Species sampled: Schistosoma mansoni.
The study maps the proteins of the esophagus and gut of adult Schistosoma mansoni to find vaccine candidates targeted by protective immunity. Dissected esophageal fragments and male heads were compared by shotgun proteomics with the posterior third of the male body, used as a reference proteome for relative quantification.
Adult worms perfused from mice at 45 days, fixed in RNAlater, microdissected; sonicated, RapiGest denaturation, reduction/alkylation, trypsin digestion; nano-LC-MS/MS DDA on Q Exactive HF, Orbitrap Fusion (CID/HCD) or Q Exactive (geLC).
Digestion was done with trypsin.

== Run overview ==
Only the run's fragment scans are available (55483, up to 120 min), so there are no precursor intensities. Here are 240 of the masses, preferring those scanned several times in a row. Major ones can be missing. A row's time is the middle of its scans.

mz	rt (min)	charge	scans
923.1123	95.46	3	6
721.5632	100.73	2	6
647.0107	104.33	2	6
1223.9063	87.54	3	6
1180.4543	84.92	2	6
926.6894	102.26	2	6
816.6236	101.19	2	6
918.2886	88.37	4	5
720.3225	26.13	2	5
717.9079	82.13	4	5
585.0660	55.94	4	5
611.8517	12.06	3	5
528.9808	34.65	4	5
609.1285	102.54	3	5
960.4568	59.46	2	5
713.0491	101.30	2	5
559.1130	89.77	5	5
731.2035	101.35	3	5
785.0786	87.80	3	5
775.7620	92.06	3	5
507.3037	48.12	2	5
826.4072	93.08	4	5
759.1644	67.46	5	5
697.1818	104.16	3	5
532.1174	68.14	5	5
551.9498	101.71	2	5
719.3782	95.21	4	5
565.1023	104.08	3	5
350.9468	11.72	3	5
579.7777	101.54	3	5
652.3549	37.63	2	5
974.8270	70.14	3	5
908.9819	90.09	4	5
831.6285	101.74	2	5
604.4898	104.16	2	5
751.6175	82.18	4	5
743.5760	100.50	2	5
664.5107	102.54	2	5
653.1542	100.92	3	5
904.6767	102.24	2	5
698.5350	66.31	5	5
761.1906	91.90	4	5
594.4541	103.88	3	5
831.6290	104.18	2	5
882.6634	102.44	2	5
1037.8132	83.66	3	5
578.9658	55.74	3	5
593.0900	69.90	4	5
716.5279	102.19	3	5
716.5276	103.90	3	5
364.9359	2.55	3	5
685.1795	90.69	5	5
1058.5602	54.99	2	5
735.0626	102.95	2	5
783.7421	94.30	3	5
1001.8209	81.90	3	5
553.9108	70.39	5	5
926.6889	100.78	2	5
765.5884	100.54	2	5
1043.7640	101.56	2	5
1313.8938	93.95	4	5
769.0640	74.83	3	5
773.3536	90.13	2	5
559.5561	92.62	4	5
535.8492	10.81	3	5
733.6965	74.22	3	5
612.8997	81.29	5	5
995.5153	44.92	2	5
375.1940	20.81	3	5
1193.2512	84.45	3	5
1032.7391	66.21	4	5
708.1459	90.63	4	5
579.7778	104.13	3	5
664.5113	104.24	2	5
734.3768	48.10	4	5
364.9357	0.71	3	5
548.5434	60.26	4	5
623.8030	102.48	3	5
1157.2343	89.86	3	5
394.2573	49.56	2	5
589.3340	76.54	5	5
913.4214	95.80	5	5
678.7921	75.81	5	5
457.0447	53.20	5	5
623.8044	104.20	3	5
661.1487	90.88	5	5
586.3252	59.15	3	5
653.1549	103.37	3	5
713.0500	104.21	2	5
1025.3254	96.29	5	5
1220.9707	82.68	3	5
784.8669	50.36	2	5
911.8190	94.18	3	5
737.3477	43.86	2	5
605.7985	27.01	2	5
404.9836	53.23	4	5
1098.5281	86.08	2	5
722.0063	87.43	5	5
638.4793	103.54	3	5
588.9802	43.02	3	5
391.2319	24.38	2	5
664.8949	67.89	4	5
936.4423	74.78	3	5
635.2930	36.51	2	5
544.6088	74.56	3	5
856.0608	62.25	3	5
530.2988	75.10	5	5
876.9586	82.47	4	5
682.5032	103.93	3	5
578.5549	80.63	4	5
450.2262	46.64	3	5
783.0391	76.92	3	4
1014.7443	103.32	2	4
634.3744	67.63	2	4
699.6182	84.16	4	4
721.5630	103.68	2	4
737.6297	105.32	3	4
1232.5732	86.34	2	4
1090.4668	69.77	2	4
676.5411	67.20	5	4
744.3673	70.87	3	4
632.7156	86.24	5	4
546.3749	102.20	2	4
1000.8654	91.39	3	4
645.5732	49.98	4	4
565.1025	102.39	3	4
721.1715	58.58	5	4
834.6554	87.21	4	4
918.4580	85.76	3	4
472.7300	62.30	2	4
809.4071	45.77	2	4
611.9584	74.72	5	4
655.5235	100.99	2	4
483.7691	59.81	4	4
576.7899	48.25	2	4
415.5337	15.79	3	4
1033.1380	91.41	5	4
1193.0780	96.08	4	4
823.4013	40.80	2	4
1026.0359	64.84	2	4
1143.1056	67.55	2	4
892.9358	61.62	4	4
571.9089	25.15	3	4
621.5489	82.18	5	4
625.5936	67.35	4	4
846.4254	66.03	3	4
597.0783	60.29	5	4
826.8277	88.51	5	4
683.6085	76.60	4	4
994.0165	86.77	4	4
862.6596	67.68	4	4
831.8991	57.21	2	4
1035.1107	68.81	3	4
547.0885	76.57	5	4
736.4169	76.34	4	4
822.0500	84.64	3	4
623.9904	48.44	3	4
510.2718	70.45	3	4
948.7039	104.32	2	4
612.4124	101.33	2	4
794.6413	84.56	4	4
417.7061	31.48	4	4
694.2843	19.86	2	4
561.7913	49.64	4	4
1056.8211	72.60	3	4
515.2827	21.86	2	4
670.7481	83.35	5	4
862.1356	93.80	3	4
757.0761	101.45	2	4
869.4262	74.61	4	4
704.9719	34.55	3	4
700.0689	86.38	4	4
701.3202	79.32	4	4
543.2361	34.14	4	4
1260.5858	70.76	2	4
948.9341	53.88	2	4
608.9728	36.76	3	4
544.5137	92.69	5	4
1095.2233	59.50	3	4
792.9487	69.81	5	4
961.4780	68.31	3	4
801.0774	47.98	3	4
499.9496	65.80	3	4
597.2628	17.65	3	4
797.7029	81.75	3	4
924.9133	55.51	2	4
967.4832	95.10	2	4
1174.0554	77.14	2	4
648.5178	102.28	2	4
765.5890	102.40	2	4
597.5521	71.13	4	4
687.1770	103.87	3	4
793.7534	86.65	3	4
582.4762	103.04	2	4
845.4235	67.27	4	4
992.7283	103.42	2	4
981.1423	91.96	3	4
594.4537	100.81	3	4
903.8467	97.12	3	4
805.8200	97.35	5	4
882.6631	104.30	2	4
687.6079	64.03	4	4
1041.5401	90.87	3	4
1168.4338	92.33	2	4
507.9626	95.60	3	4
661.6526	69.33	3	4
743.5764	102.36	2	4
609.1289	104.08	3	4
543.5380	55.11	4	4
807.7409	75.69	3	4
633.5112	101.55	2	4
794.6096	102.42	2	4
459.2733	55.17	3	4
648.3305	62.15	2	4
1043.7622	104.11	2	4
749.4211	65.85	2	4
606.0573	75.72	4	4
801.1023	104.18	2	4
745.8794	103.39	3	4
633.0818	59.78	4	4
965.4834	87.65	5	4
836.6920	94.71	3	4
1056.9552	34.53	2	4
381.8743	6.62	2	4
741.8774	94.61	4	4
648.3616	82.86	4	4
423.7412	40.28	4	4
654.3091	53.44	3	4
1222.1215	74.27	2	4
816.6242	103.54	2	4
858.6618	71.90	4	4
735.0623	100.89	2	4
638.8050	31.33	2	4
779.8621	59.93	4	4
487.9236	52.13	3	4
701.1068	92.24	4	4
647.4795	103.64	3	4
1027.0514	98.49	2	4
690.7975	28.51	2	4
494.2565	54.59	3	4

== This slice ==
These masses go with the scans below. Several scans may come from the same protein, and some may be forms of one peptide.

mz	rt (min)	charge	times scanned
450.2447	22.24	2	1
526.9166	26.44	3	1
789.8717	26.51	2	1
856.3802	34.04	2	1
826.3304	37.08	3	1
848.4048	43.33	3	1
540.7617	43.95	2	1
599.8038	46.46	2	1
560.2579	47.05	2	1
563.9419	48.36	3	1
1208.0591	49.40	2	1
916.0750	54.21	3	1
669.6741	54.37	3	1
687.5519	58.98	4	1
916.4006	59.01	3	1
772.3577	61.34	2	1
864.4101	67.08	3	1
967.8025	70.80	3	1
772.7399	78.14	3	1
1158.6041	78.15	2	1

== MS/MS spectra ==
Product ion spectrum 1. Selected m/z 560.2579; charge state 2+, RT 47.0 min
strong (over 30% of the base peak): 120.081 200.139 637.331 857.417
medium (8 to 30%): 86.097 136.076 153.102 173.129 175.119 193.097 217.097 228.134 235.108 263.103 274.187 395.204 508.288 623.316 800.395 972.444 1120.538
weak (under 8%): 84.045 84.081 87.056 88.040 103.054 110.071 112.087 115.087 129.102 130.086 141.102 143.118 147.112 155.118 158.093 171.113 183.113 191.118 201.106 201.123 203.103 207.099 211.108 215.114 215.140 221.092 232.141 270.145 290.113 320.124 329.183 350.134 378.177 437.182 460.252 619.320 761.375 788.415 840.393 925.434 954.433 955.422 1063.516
Peptide call: FDGYELYGR, 99%
Peak assignments:
857.417  y7
120.081  immonium F
637.331  y5
86.097  immonium L/I
972.444  y8
508.288  y4
136.076  immonium Y
263.103  b2
175.119  y1
235.108  a2
395.204  y3
800.395  y6
193.097  int GY-28
320.124  b3
232.141  y2
378.177  y3-17
619.320  y5-18
84.045  immonium E-18
158.093  y1-17
221.092  int GY
350.134  int GYE
88.040  immonium D
215.114  y2-17
954.433  y8-18
840.393  y7-17
112.087  immonium R-17
955.422  y8-17

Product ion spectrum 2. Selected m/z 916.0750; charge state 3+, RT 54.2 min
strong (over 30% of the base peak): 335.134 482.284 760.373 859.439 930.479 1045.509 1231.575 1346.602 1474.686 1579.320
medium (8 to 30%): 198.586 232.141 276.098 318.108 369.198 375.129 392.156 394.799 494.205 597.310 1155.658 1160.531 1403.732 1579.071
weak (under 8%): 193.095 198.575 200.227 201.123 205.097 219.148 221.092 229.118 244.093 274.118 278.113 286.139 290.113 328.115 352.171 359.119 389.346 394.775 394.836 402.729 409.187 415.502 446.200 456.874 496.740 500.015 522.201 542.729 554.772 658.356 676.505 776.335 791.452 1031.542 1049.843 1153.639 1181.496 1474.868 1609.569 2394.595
Peptide call: NGYGFVEFDNEKDADDAVYDLHGR, 99%
Peak assignments:
760.373  y6
930.479  y8
1346.602  y12
482.284  y4
1231.575  y11
859.439  y7
1045.509  y9
335.134  b3
1474.686  y13
597.310  y5
369.198  y3
1160.531  y10
232.141  y2
318.108  b3-17
392.156  b4
375.129  b4-17
193.095  int GY-28
229.118  int VE
205.097  int GF
278.113  int GYG
522.201  b5-17
221.092  int GY
244.093  int NE
201.123  int VE-28
352.171  y3-17
359.119  int DNE
286.139  int DAV

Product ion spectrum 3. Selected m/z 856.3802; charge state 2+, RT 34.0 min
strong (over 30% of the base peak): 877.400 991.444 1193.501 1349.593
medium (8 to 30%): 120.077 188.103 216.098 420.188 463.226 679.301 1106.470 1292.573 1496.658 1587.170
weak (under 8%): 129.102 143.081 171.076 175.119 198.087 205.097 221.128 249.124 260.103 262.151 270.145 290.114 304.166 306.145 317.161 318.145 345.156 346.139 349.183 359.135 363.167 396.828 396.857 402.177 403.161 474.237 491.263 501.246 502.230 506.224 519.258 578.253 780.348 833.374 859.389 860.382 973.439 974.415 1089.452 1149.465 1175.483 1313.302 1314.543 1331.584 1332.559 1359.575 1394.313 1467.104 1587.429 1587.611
Peptide call: NTFGVSDNPTTDNSSR, 99%
Peak assignments:
1193.501  y11
877.400  y8
1349.593  y13
991.444  y9
463.226  y4
1106.470  y10
216.098  b2
1292.573  y12
188.103  a2
420.188  b4
1496.658  y14
679.301  y6
345.156  b3-18
578.253  y5
780.348  y7
198.087  b2-18
1175.483  y11-18
363.167  b3
402.177  b4-18
859.389  y8-18
860.382  y8-17
403.161  b4-17
175.119  y1
974.415  y9-17
221.128  int TF-28
205.097  int FG
349.183  y3
501.246  b5-18
1332.559  y13-17
973.439  y9-18
1331.584  y13-18
1089.452  y10-17
346.139  b3-17
491.263  a5
519.258  b5
502.230  b5-17
306.145  int TFG
262.151  y2
249.124  int TF
304.166  int FGV

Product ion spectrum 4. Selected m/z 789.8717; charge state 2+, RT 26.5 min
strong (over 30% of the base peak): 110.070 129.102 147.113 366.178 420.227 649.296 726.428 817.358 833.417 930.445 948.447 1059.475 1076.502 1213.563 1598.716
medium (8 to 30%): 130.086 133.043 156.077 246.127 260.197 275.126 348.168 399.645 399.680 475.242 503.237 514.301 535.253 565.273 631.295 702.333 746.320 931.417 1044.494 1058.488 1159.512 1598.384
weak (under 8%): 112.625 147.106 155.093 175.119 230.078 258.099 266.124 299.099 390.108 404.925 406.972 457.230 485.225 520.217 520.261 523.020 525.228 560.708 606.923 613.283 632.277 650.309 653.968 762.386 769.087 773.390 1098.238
Peptide call: LDHHQDAINDC(cam)LK, 99%
Peak assignments:
110.070  immonium H
366.178  b3
420.227  y3
1076.502  y9
948.447  y8
930.445  b8
833.417  y7
1059.475  y9-17
1213.563  y10
129.102  y1-18
649.296  y5
147.113  y1
817.358  b7
275.126  int HH
475.242  a4
746.320  b6
631.295  b5
130.086  y1-17
348.168  b3-18
503.237  b4
1159.512  b10
260.197  y2
1044.494  b9
931.417  y8-17
1058.488  y9-18
133.043  immonium C(cam)
535.253  y4
266.124  int HQ
613.283  b5-18
485.225  b4-18
390.108  int NDC(cam)
230.078  int ND
762.386  y6
632.277  y5-17

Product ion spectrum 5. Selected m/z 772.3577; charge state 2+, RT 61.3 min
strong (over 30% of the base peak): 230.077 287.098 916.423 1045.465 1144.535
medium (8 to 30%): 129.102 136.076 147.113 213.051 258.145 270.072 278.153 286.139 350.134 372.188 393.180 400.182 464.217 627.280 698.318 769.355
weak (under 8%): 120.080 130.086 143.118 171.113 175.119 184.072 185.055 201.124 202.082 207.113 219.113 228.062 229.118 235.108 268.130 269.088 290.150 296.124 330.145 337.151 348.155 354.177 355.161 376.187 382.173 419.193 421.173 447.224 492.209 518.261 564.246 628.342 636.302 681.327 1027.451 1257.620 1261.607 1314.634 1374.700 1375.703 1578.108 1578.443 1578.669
Peptide call: NDGIVEFAAYADMK, 99%
Peak assignments:
230.077  b2
287.098  b3
1144.535  y10
1045.465  y9
916.423  y8
627.280  y5
278.153  y2
769.355  y7
698.318  y6
464.217  y4
372.188  a4
400.182  b4
393.180  y3
270.072  b3-17
213.051  b2-17
286.139  int DGI
147.113  y1
129.102  y1-18
136.076  immonium Y
350.134  int YAD
376.187  int VEF
120.080  immonium F
202.082  a2
143.118  int GI-28
330.145  int EFA-18
421.173  int AYAD
1257.620  y11
419.193  int EFAA
1027.451  y9-18
348.155  int EFA
229.118  int VE
235.108  int AY
290.150  int FAA
1314.634  y12
447.224  int VEFA
269.088  b3-18
171.113  int GI
130.086  y1-17
201.124  int VE-28
207.113  int AY-28
382.173  b4-18
219.113  int FA

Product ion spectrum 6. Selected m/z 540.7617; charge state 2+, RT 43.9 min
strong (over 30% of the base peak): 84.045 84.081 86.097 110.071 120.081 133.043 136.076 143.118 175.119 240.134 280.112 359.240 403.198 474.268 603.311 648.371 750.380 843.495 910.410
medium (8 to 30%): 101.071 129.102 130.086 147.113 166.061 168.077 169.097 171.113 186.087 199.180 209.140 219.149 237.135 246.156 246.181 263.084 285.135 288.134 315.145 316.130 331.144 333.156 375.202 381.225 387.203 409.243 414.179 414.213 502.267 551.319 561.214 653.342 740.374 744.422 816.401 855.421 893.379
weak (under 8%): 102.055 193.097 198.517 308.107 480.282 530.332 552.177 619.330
Peptide call: AVC(cam)FEDIAR, 99%
Peak assignments:
910.410  y7
750.380  y6
143.118  a2
120.081  immonium F
86.097  immonium L/I
603.311  y5
133.043  immonium C(cam)
474.268  y4
175.119  y1
359.240  y3
280.112  int C(cam)F-28
84.045  immonium E-18
171.113  b2
246.156  y2
893.379  y7-17
331.144  b3
308.107  int C(cam)F
552.177  int C(cam)FED
102.055  immonium E
Probably co-isolated: QGFVPAAYVK, charge 2, m/z 540.30; its peaks: y1 147.113, b2 186.087, y2 246.181, b3 333.156, y3 409.243, y4 480.282, y5 551.319, y6 648.371

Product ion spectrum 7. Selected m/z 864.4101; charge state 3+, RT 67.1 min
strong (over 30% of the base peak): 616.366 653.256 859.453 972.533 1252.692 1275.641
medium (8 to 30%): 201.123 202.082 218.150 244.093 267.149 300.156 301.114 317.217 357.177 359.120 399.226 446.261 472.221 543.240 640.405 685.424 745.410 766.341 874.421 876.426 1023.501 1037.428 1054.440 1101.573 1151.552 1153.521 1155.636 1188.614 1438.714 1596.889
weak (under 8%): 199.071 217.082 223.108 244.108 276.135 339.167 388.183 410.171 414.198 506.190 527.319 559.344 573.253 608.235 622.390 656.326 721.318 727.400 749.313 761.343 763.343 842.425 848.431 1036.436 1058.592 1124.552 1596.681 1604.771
Peptide call: FFDNEISSNVYSSEINEGLEVAK, 99%
Peak assignments:
859.453  y8
972.533  y9
1275.641  y12
616.366  y6
653.256  b5
1153.521  b10
446.261  y4
1438.714  y13
1188.614  y11
218.150  y2
267.149  a2
745.410  y7
1101.573  y10
201.123  y2-17
244.093  int NE
766.341  b6
317.217  y3
1054.440  b9
1037.428  b9-17
300.156  int EGL
301.114  int NEG
359.120  int DNE
202.082  int SN
357.177  int NEI
399.226  int GLEV
388.183  int SSNV
414.198  int INEG
410.171  b3
506.190  int FDNE
199.071  int SE-18
842.425  y8-17
749.313  b6-17
1036.436  b9-18
559.344  y5
727.400  y7-18
217.082  int SE
339.167  int NEI-18
Probably co-isolated: DIWGVEPSTIKLPPPFEPAIEKK, charge 3, m/z 864.47; its peaks: b4 472.221, y6 685.424, y9 1058.592, y10 1155.636, y11 1252.692

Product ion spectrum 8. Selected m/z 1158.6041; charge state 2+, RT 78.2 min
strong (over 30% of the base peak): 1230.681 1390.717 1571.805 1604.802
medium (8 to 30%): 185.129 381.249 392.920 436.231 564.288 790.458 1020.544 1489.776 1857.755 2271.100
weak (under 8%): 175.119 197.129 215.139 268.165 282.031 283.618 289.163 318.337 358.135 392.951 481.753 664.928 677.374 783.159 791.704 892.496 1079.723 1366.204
Peptide call: AILTANQDVC(cam)PLTELLQFNR, 99%
Peak assignments:
1390.717  y11
1230.681  y10
1604.802  y13
1489.776  y12
790.458  y6
436.231  y3
381.249  b4-18
564.288  y4
1020.544  y8
185.129  b2
677.374  y5
358.135  int NQD
175.119  y1
289.163  y2
197.129  int LT-18
215.139  int LT

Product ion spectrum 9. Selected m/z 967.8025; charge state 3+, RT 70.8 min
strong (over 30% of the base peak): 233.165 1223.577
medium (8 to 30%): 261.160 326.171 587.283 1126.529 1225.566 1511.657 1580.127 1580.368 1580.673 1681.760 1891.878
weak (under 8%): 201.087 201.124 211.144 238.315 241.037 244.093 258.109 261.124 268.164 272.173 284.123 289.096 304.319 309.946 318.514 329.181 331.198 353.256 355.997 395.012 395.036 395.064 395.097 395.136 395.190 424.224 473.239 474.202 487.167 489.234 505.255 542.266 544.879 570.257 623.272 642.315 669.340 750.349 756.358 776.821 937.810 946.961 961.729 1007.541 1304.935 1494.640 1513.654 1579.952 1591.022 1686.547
Peptide call: IFYPIDFNPIGIC(cam)QPPC(cam)LNHGIC(cam)R, 90%
Peak assignments:
1223.577  y10
233.165  a2
1126.529  y9
261.160  b2
1511.657  y12
326.171  int PID
587.283  int PIDFN
1681.760  y14
505.255  y4
756.358  y6
669.340  int PIGIC(cam)Q
642.315  y5
289.096  int C(cam)Q
1494.640  y12-17
268.164  int PIG
211.144  int PI
489.234  int YPID
424.224  b3
473.239  int PIDF
474.202  int DFNP
261.124  int YP

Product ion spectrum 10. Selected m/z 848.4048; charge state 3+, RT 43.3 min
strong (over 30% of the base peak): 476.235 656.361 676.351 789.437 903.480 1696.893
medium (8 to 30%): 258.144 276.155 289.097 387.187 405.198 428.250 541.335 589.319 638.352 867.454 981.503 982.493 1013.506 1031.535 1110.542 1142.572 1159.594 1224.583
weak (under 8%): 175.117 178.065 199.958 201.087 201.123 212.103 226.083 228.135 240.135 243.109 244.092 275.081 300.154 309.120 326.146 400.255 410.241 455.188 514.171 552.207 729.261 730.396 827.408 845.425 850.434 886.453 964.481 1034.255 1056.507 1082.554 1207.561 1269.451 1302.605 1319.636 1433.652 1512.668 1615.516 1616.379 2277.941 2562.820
Peptide call: KGLELDPNNENC(cam)QQNLSIAEEK, 99%
Peak assignments:
656.361  b6
476.235  y4
676.351  y6
903.480  y8
789.437  y7
867.454  b8
541.335  b5
1031.535  y9
589.319  y5
276.155  y2
1224.583  b11
258.144  y2-18
1110.542  b10
387.187  y3-18
981.503  b9
638.352  b6-18
1159.594  y10
1142.572  y10-17
428.250  b4
405.198  y3
289.097  int C(cam)Q
212.103  int PN
410.241  b4-18
1207.561  b11-17
201.087  int AE
1319.636  y11
1512.668  b13
326.146  int PNN
244.092  int NE
964.481  b9-17
226.083  int NE-18
300.154  int GLE
228.135  int NL
201.123  int LS
455.188  int PNNE
243.109  int QN
275.081  int NC(cam)
1302.605  y11-17
729.261  int PNNENC(cam)
886.453  y8-17
1082.554  a10
400.255  a4
850.434  b8-17

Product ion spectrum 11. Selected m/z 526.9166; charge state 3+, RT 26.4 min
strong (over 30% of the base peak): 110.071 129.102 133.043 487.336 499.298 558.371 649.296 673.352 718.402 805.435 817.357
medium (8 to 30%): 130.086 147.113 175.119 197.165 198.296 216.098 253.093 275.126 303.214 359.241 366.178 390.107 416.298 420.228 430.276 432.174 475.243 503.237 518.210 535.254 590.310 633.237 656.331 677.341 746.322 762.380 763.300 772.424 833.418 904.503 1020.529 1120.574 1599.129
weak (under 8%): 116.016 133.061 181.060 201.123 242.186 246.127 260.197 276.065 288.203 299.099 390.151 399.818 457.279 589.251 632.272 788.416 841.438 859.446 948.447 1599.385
Same neutral mass as scan 4, in a different charge state and at about the same time. Shared peaks include that scan's y1, y2, y3, y4, y5, y6, y7 and y8.
Peptide call: LDHHQDAINDC(cam)LK, 99%
Peak assignments:
129.102  y1-18
649.296  y5
133.043  immonium C(cam)
817.357  b7
110.071  immonium H
762.380  y6
147.113  y1
746.322  b6
420.228  y3
535.254  y4
130.086  y1-17
390.107  int NDC(cam)
833.418  y7
475.243  a4
518.210  int DHHQ
503.237  b4
366.178  b3
260.197  y2
242.186  y2-18
201.123  a2
948.447  y8
632.272  y5-17
390.151  int DHH

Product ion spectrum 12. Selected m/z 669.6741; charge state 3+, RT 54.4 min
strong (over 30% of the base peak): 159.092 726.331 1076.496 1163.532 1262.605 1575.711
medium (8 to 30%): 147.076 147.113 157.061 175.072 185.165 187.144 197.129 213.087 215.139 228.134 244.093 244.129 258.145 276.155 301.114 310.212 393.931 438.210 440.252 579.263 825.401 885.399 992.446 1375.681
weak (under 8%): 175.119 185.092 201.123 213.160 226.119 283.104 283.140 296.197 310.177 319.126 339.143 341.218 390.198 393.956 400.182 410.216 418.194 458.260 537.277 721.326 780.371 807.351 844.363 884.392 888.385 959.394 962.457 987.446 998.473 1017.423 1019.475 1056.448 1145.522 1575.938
Peptide call: SSSGVLTLVSGGHVFSTDEK, 99%
Peak assignments:
1163.532  y11
1076.496  y10
1262.605  y12
726.331  y6
825.401  y7
147.076  a2
187.144  int LT-28
215.139  int LT
258.145  y2-18
1375.681  y13
301.114  b4-18
244.129  int SGV
276.155  y2
579.263  y5
175.072  b2
147.113  y1
157.061  b2-18
197.129  int LT-18
244.093  b3-18
185.165  int VL-28
226.119  int SGV-18
319.126  b4
390.198  a5
400.182  b5-18
962.457  y8
1019.475  y9
1145.522  y11-18
418.194  b5
213.160  int VL
339.143  int SGGH

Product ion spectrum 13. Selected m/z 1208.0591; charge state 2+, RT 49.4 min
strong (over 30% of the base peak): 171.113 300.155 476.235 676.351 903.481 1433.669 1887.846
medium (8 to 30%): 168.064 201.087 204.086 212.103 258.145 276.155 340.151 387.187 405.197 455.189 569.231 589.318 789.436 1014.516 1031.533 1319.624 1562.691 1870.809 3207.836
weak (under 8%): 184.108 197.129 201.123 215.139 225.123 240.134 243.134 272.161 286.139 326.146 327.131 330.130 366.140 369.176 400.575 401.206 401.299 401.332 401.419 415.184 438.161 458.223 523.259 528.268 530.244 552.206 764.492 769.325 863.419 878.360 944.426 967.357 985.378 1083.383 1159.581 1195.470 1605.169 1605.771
Against scan 10, this peptide measures about 128.09 Da lighter. Recurring here: scan 10's y3, y4, y5, y6, y7, y8, y9 and y11. Moved by the same mass: that scan's b4 to 300.155 (b3 here), b6 to 528.268 (b5 here).
Peptide call: GLELDPNNENC(cam)QQNLSIAEEK, 98%
Peak assignments:
476.235  y4
676.351  y6
171.113  b2
1887.846  y16
300.155  b3
903.481  y8
1433.669  y12
276.155  y2
589.318  y5
258.145  y2-18
387.187  y3-18
789.436  y7
1319.624  y11
405.197  y3
1870.809  y16-17
1031.533  y9
455.189  int PNNE
212.103  int PN
1014.516  y9-17
201.087  int AE
569.231  int PNNEN
326.146  int PNN
225.123  int LE-18
330.130  int AEE
243.134  int LE
201.123  int LS
944.426  y16^2
528.268  b5
272.161  a3
327.131  int DPN
458.223  y4-18
401.206  int SIAE
184.108  int PN-28
215.139  int LE-28

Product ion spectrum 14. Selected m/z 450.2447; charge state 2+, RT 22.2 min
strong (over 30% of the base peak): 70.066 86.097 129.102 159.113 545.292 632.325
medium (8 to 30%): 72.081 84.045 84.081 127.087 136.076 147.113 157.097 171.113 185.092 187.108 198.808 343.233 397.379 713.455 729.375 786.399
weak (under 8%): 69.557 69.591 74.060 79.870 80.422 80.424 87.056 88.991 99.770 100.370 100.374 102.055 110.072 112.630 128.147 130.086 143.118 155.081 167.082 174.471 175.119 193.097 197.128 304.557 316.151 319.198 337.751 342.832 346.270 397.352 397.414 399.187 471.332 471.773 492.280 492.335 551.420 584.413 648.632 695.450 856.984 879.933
Peptide call: LGPSPETAK, 99%
Peak assignments:
86.097  immonium L/I
70.066  immonium P
545.292  y5
632.325  y6
129.102  y1-18
786.399  y8
84.081  immonium K-17
147.113  y1
185.092  int PS
157.097  int PS-28
729.375  y7
127.087  int GP-28
171.113  b2
84.045  immonium E-18
143.118  a2
319.198  y3
130.086  y1-17
102.055  immonium E
167.082  int PS-18
155.081  int GP
399.187  int PETA
74.060  immonium T

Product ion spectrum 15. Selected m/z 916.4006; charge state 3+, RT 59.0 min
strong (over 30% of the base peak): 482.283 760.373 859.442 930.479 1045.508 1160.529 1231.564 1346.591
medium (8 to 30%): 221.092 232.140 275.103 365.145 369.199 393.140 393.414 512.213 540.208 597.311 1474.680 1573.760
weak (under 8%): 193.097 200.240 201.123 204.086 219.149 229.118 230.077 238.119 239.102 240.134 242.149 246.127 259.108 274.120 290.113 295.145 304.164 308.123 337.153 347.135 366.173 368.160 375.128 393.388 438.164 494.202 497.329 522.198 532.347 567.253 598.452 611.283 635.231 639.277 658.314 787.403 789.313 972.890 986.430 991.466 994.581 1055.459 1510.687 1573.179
Relative to scan 2, this peptide measures about 0.98 Da heavier. Recurring here: scan 2's y6, y7, y8, y9, y10, y11, y12 and y13. Moved by the same mass: scan 2's b4 to 393.140.
Peptide call: N(deam)GYGFVEFDNEKDADDAVYDLHGR, 95%
Peak assignments:
760.373  y6
1346.591  y12
482.283  y4
930.479  y8
1045.508  y9
859.442  y7
1231.564  y11
1160.529  y10
597.311  y5
1474.680  y13
232.140  y2
369.199  y3
512.213  a5
365.145  a4
540.208  b5
393.140  b4
221.092  int GY
368.160  int YGF
308.123  a3
522.198  b5-18
229.118  int VE
304.164  int GFV
201.123  int VE-28
611.283  a6
230.077  int DN
639.277  b6
375.128  b4-18
193.097  int GY-28

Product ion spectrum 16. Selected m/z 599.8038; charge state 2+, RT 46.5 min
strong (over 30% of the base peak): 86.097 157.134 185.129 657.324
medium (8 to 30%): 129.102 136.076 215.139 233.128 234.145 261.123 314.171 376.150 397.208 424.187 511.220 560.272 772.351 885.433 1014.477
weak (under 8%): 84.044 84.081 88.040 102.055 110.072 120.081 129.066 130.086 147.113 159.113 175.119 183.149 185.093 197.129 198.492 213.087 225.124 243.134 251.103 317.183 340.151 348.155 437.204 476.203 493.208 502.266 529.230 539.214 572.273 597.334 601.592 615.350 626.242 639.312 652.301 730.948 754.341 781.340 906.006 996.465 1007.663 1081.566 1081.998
Peptide call: ALEIDPYYSK, 99%
Peak assignments:
657.324  y5
157.134  a2
86.097  immonium L/I
185.129  b2
397.208  y3
1014.477  y8
772.351  y6
885.433  y7
261.123  int PY
136.076  immonium Y
215.139  int LE-28
129.102  y1-18
234.145  y2
314.171  b3
560.272  y4
511.220  int PYYS
424.187  int PYY
233.128  int PY-28
376.150  int DPY
84.081  immonium K-17
996.465  y8-18
102.055  immonium E
243.134  int LE
84.044  immonium E-18
639.312  y5-18
147.113  y1
225.124  int LE-18
130.086  y1-17
539.214  int DPYY
213.087  int DP
754.341  y6-18
185.093  int DP-28
88.040  immonium D
251.103  int YS

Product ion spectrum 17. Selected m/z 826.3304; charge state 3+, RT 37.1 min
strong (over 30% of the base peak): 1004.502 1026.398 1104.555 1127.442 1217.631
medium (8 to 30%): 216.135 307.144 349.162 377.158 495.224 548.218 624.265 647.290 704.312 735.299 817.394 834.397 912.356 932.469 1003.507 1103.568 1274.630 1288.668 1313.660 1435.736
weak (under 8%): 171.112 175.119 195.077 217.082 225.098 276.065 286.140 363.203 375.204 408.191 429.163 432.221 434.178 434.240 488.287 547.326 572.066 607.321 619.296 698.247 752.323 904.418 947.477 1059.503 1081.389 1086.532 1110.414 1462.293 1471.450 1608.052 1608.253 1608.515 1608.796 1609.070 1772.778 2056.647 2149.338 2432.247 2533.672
Peptide call: GIDC(cam)SEETETDLTNC(cam)QESTC(cam)K, 99%
Peak assignments:
1127.442  y9
1026.398  y8
912.356  y7
495.224  y4
624.265  y5
307.144  y2
735.299  y6-17
171.112  b2
408.191  y3
286.140  b3
1110.414  y9-17
752.323  y6

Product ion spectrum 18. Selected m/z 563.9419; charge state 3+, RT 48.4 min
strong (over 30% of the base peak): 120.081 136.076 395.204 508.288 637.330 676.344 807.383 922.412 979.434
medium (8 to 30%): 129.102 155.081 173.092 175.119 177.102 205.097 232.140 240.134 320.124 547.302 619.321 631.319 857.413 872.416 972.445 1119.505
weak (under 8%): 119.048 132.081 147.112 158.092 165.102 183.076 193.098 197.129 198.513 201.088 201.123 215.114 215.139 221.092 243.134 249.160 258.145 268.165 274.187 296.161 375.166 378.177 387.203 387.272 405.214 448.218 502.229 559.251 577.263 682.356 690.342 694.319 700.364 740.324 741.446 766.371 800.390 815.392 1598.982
Relative to scan 1, the neutral mass is about 570.30 Da heavier. Recurring here: that scan's y1, y2, y3, y4, y5, y6, y7 and y8.
Peptide call: EAIEKFDGYELYGR, 99%
Peak assignments:
120.081  immonium F
136.076  immonium Y
508.288  y4
395.204  y3
637.330  y5
320.124  int FDG
175.119  y1
1119.505  y9
232.140  y2
857.413  y7
972.445  y8
240.134  int EK-18
619.321  y5-18
173.092  a2
872.416  b8-18
448.218  int KFDG
378.177  y3-17
158.092  y1-17
800.390  y6
215.114  y2-17
183.076  b2-18
201.088  b2
193.098  int GY-28
243.134  int IE
296.161  b3-18
258.145  int EK
815.392  b7-18
215.139  int IE-28
405.214  int EKF
700.364  b6-18
221.092  int GY
387.203  int EKF-18

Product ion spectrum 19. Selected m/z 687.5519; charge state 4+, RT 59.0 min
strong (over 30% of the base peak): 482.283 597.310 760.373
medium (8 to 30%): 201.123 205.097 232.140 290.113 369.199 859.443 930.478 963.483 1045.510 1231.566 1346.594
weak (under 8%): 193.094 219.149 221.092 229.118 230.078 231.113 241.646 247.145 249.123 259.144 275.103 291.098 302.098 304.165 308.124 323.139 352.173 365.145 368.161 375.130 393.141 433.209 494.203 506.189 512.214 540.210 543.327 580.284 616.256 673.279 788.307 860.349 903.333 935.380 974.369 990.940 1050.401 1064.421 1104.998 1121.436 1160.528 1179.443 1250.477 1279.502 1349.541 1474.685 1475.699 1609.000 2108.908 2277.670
Same neutral mass as scan 15, in a different charge state and at about the same time. Shared peaks include scan 15's y6, y7, y8, y9, y10, y11, y12 and y13.
Peptide call: N(deam)GYGFVEFDNEKDADDAVYDLHGR, 95%
Peak assignments:
760.373  y6
482.283  y4
597.310  y5
859.443  y7
1346.594  y12
369.199  y3
930.478  y8
1045.510  y9
205.097  int GF
1231.566  y11
232.140  y2
201.123  int VE-28
229.118  int VE
219.149  int FV-28
1160.528  y10
304.165  int GFV
512.214  a5
221.092  int GY
365.145  a4
308.124  a3
247.145  int FV
368.161  int YGF
2108.908  y18
393.141  b4
302.098  int DAD
230.078  int DN
540.210  b5
375.130  b4-18
241.646  y4^2
433.209  int GFVE
352.173  y3-17
1475.699  y13 iso1
1474.685  y13
506.189  int EFDN
580.284  y5-17

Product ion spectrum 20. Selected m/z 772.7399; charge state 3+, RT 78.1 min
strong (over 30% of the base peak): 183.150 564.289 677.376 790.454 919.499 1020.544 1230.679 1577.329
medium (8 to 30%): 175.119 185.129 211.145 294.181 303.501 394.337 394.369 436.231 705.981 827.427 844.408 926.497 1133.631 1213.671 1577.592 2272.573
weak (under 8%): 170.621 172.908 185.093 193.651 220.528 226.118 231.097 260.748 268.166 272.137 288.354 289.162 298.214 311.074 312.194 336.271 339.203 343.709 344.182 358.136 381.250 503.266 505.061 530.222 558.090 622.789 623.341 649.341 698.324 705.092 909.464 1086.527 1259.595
The same neutral mass as scan 8, at another charge and at about the same time. The peaks in common include scan 8's y1, y2, y3, y4, y5, y6, y8 and y10.
Peptide call: AILTANQDVC(cam)PLTELLQFNR, 99%
Peak assignments:
1020.544  y8
1230.679  y10
677.376  y5
919.499  y7
564.289  y4
790.454  y6
183.150  int PL-28
185.129  b2
436.231  y3
294.181  int PLT-18
1133.631  y9
827.427  b8
175.119  y1
211.145  int PL
926.497  b9
358.136  int NQD
1086.527  b10
909.464  b9-17
381.250  b4-18
231.097  int TE
272.137  y2-17
503.266  int LQFN
289.162  y2
344.182  int LTE
298.214  b3
312.194  int PLT

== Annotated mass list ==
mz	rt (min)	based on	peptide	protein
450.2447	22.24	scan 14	LGPSPETAK	ER membrane protein complex subunit 10 (A0A3Q0KIG7)
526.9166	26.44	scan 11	LDHHQDAINDC(cam)LK	Putative heat shock protein 70 (Hsp70)-interacting protein (A0A3Q0KH17)
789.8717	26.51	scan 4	LDHHQDAINDC(cam)LK	Putative heat shock protein 70 (Hsp70)-interacting protein (A0A3Q0KH17)
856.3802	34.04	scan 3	NTFGVSDNPTTDNSSR	Putative heat shock protein 70 (Hsp70)-interacting protein (A0A3Q0KH17)
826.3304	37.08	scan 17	GIDC(cam)SEETETDLTNC(cam)QESTC(cam)K	EGF-like domain-containing protein (G4VMM4)
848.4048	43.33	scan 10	KGLELDPNNENC(cam)QQNLSIAEEK	Putative heat shock protein 70 (Hsp70)-interacting protein (A0A3Q0KH17)
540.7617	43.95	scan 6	AVC(cam)FEDIAR	Alpha-MPP (A0A3Q0KJC3)
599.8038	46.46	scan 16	ALEIDPYYSK	Putative heat shock protein 70 (Hsp70)-interacting protein (A0A3Q0KH17)
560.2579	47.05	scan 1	FDGYELYGR	Putative arginine/serine-rich splicing factor (A0A3Q0KEI3)
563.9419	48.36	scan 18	EAIEKFDGYELYGR	Putative arginine/serine-rich splicing factor (A0A3Q0KEI3)
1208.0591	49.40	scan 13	GLELDPNNENC(cam)QQNLSIAEEK	Putative heat shock protein 70 (Hsp70)-interacting protein (A0A3Q0KH17)
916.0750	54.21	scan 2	NGYGFVEFDNEKDADDAVYDLHGR	Putative arginine/serine-rich splicing factor (A0A3Q0KEI3)
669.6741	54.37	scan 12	SSSGVLTLVSGGHVFSTDEK	ER membrane protein complex subunit 10 (A0A3Q0KIG7)
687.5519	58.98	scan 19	N(deam)GYGFVEFDNEKDADDAVYDLHGR	Putative arginine/serine-rich splicing factor (A0A3Q0KEI3)
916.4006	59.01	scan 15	N(deam)GYGFVEFDNEKDADDAVYDLHGR	Putative arginine/serine-rich splicing factor (A0A3Q0KEI3)
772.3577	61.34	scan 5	NDGIVEFAAYADMK	Putative arginine/serine-rich splicing factor (A0A3Q0KEI3)
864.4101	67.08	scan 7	FFDNEISSNVYSSEINEGLEVAK	Putative heat shock protein 70 (Hsp70)-interacting protein (A0A3Q0KH17)
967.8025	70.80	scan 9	IFYPIDFNPIGIC(cam)QPPC(cam)LNHGIC(cam)R	EGF-like domain-containing protein (G4VMM4)
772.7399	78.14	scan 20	AILTANQDVC(cam)PLTELLQFNR	HTH La-type RNA-binding domain-containing protein (A0A3Q0KII0)
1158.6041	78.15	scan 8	AILTANQDVC(cam)PLTELLQFNR	HTH La-type RNA-binding domain-containing protein (A0A3Q0KII0)

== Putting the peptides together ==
- Scans 1, 2, 5, 15, 18 and 19: 4 peptides of Putative arginine/serine-rich splicing factor (A0A3Q0KEI3). These scans cover residues 35-58 and 145-172 of its 371 residues.
- Scans 3, 4, 7, 10, 11, 13 and 16: 6 peptides of Putative heat shock protein 70 (Hsp70)-interacting protein (A0A3Q0KH17). These scans cover residues 14-36, 130-152, 176-197 and 248-263 of its 350 residues.
- Scans 9 and 17: 2 peptides of EGF-like domain-containing protein (G4VMM4). These scans cover residues 57-80 and 105-125 of its 387 residues.
- Scans 12 and 14: 2 peptides of ER membrane protein complex subunit 10 (A0A3Q0KIG7). These scans cover residues 43-62 and 152-160 of its 220 residues.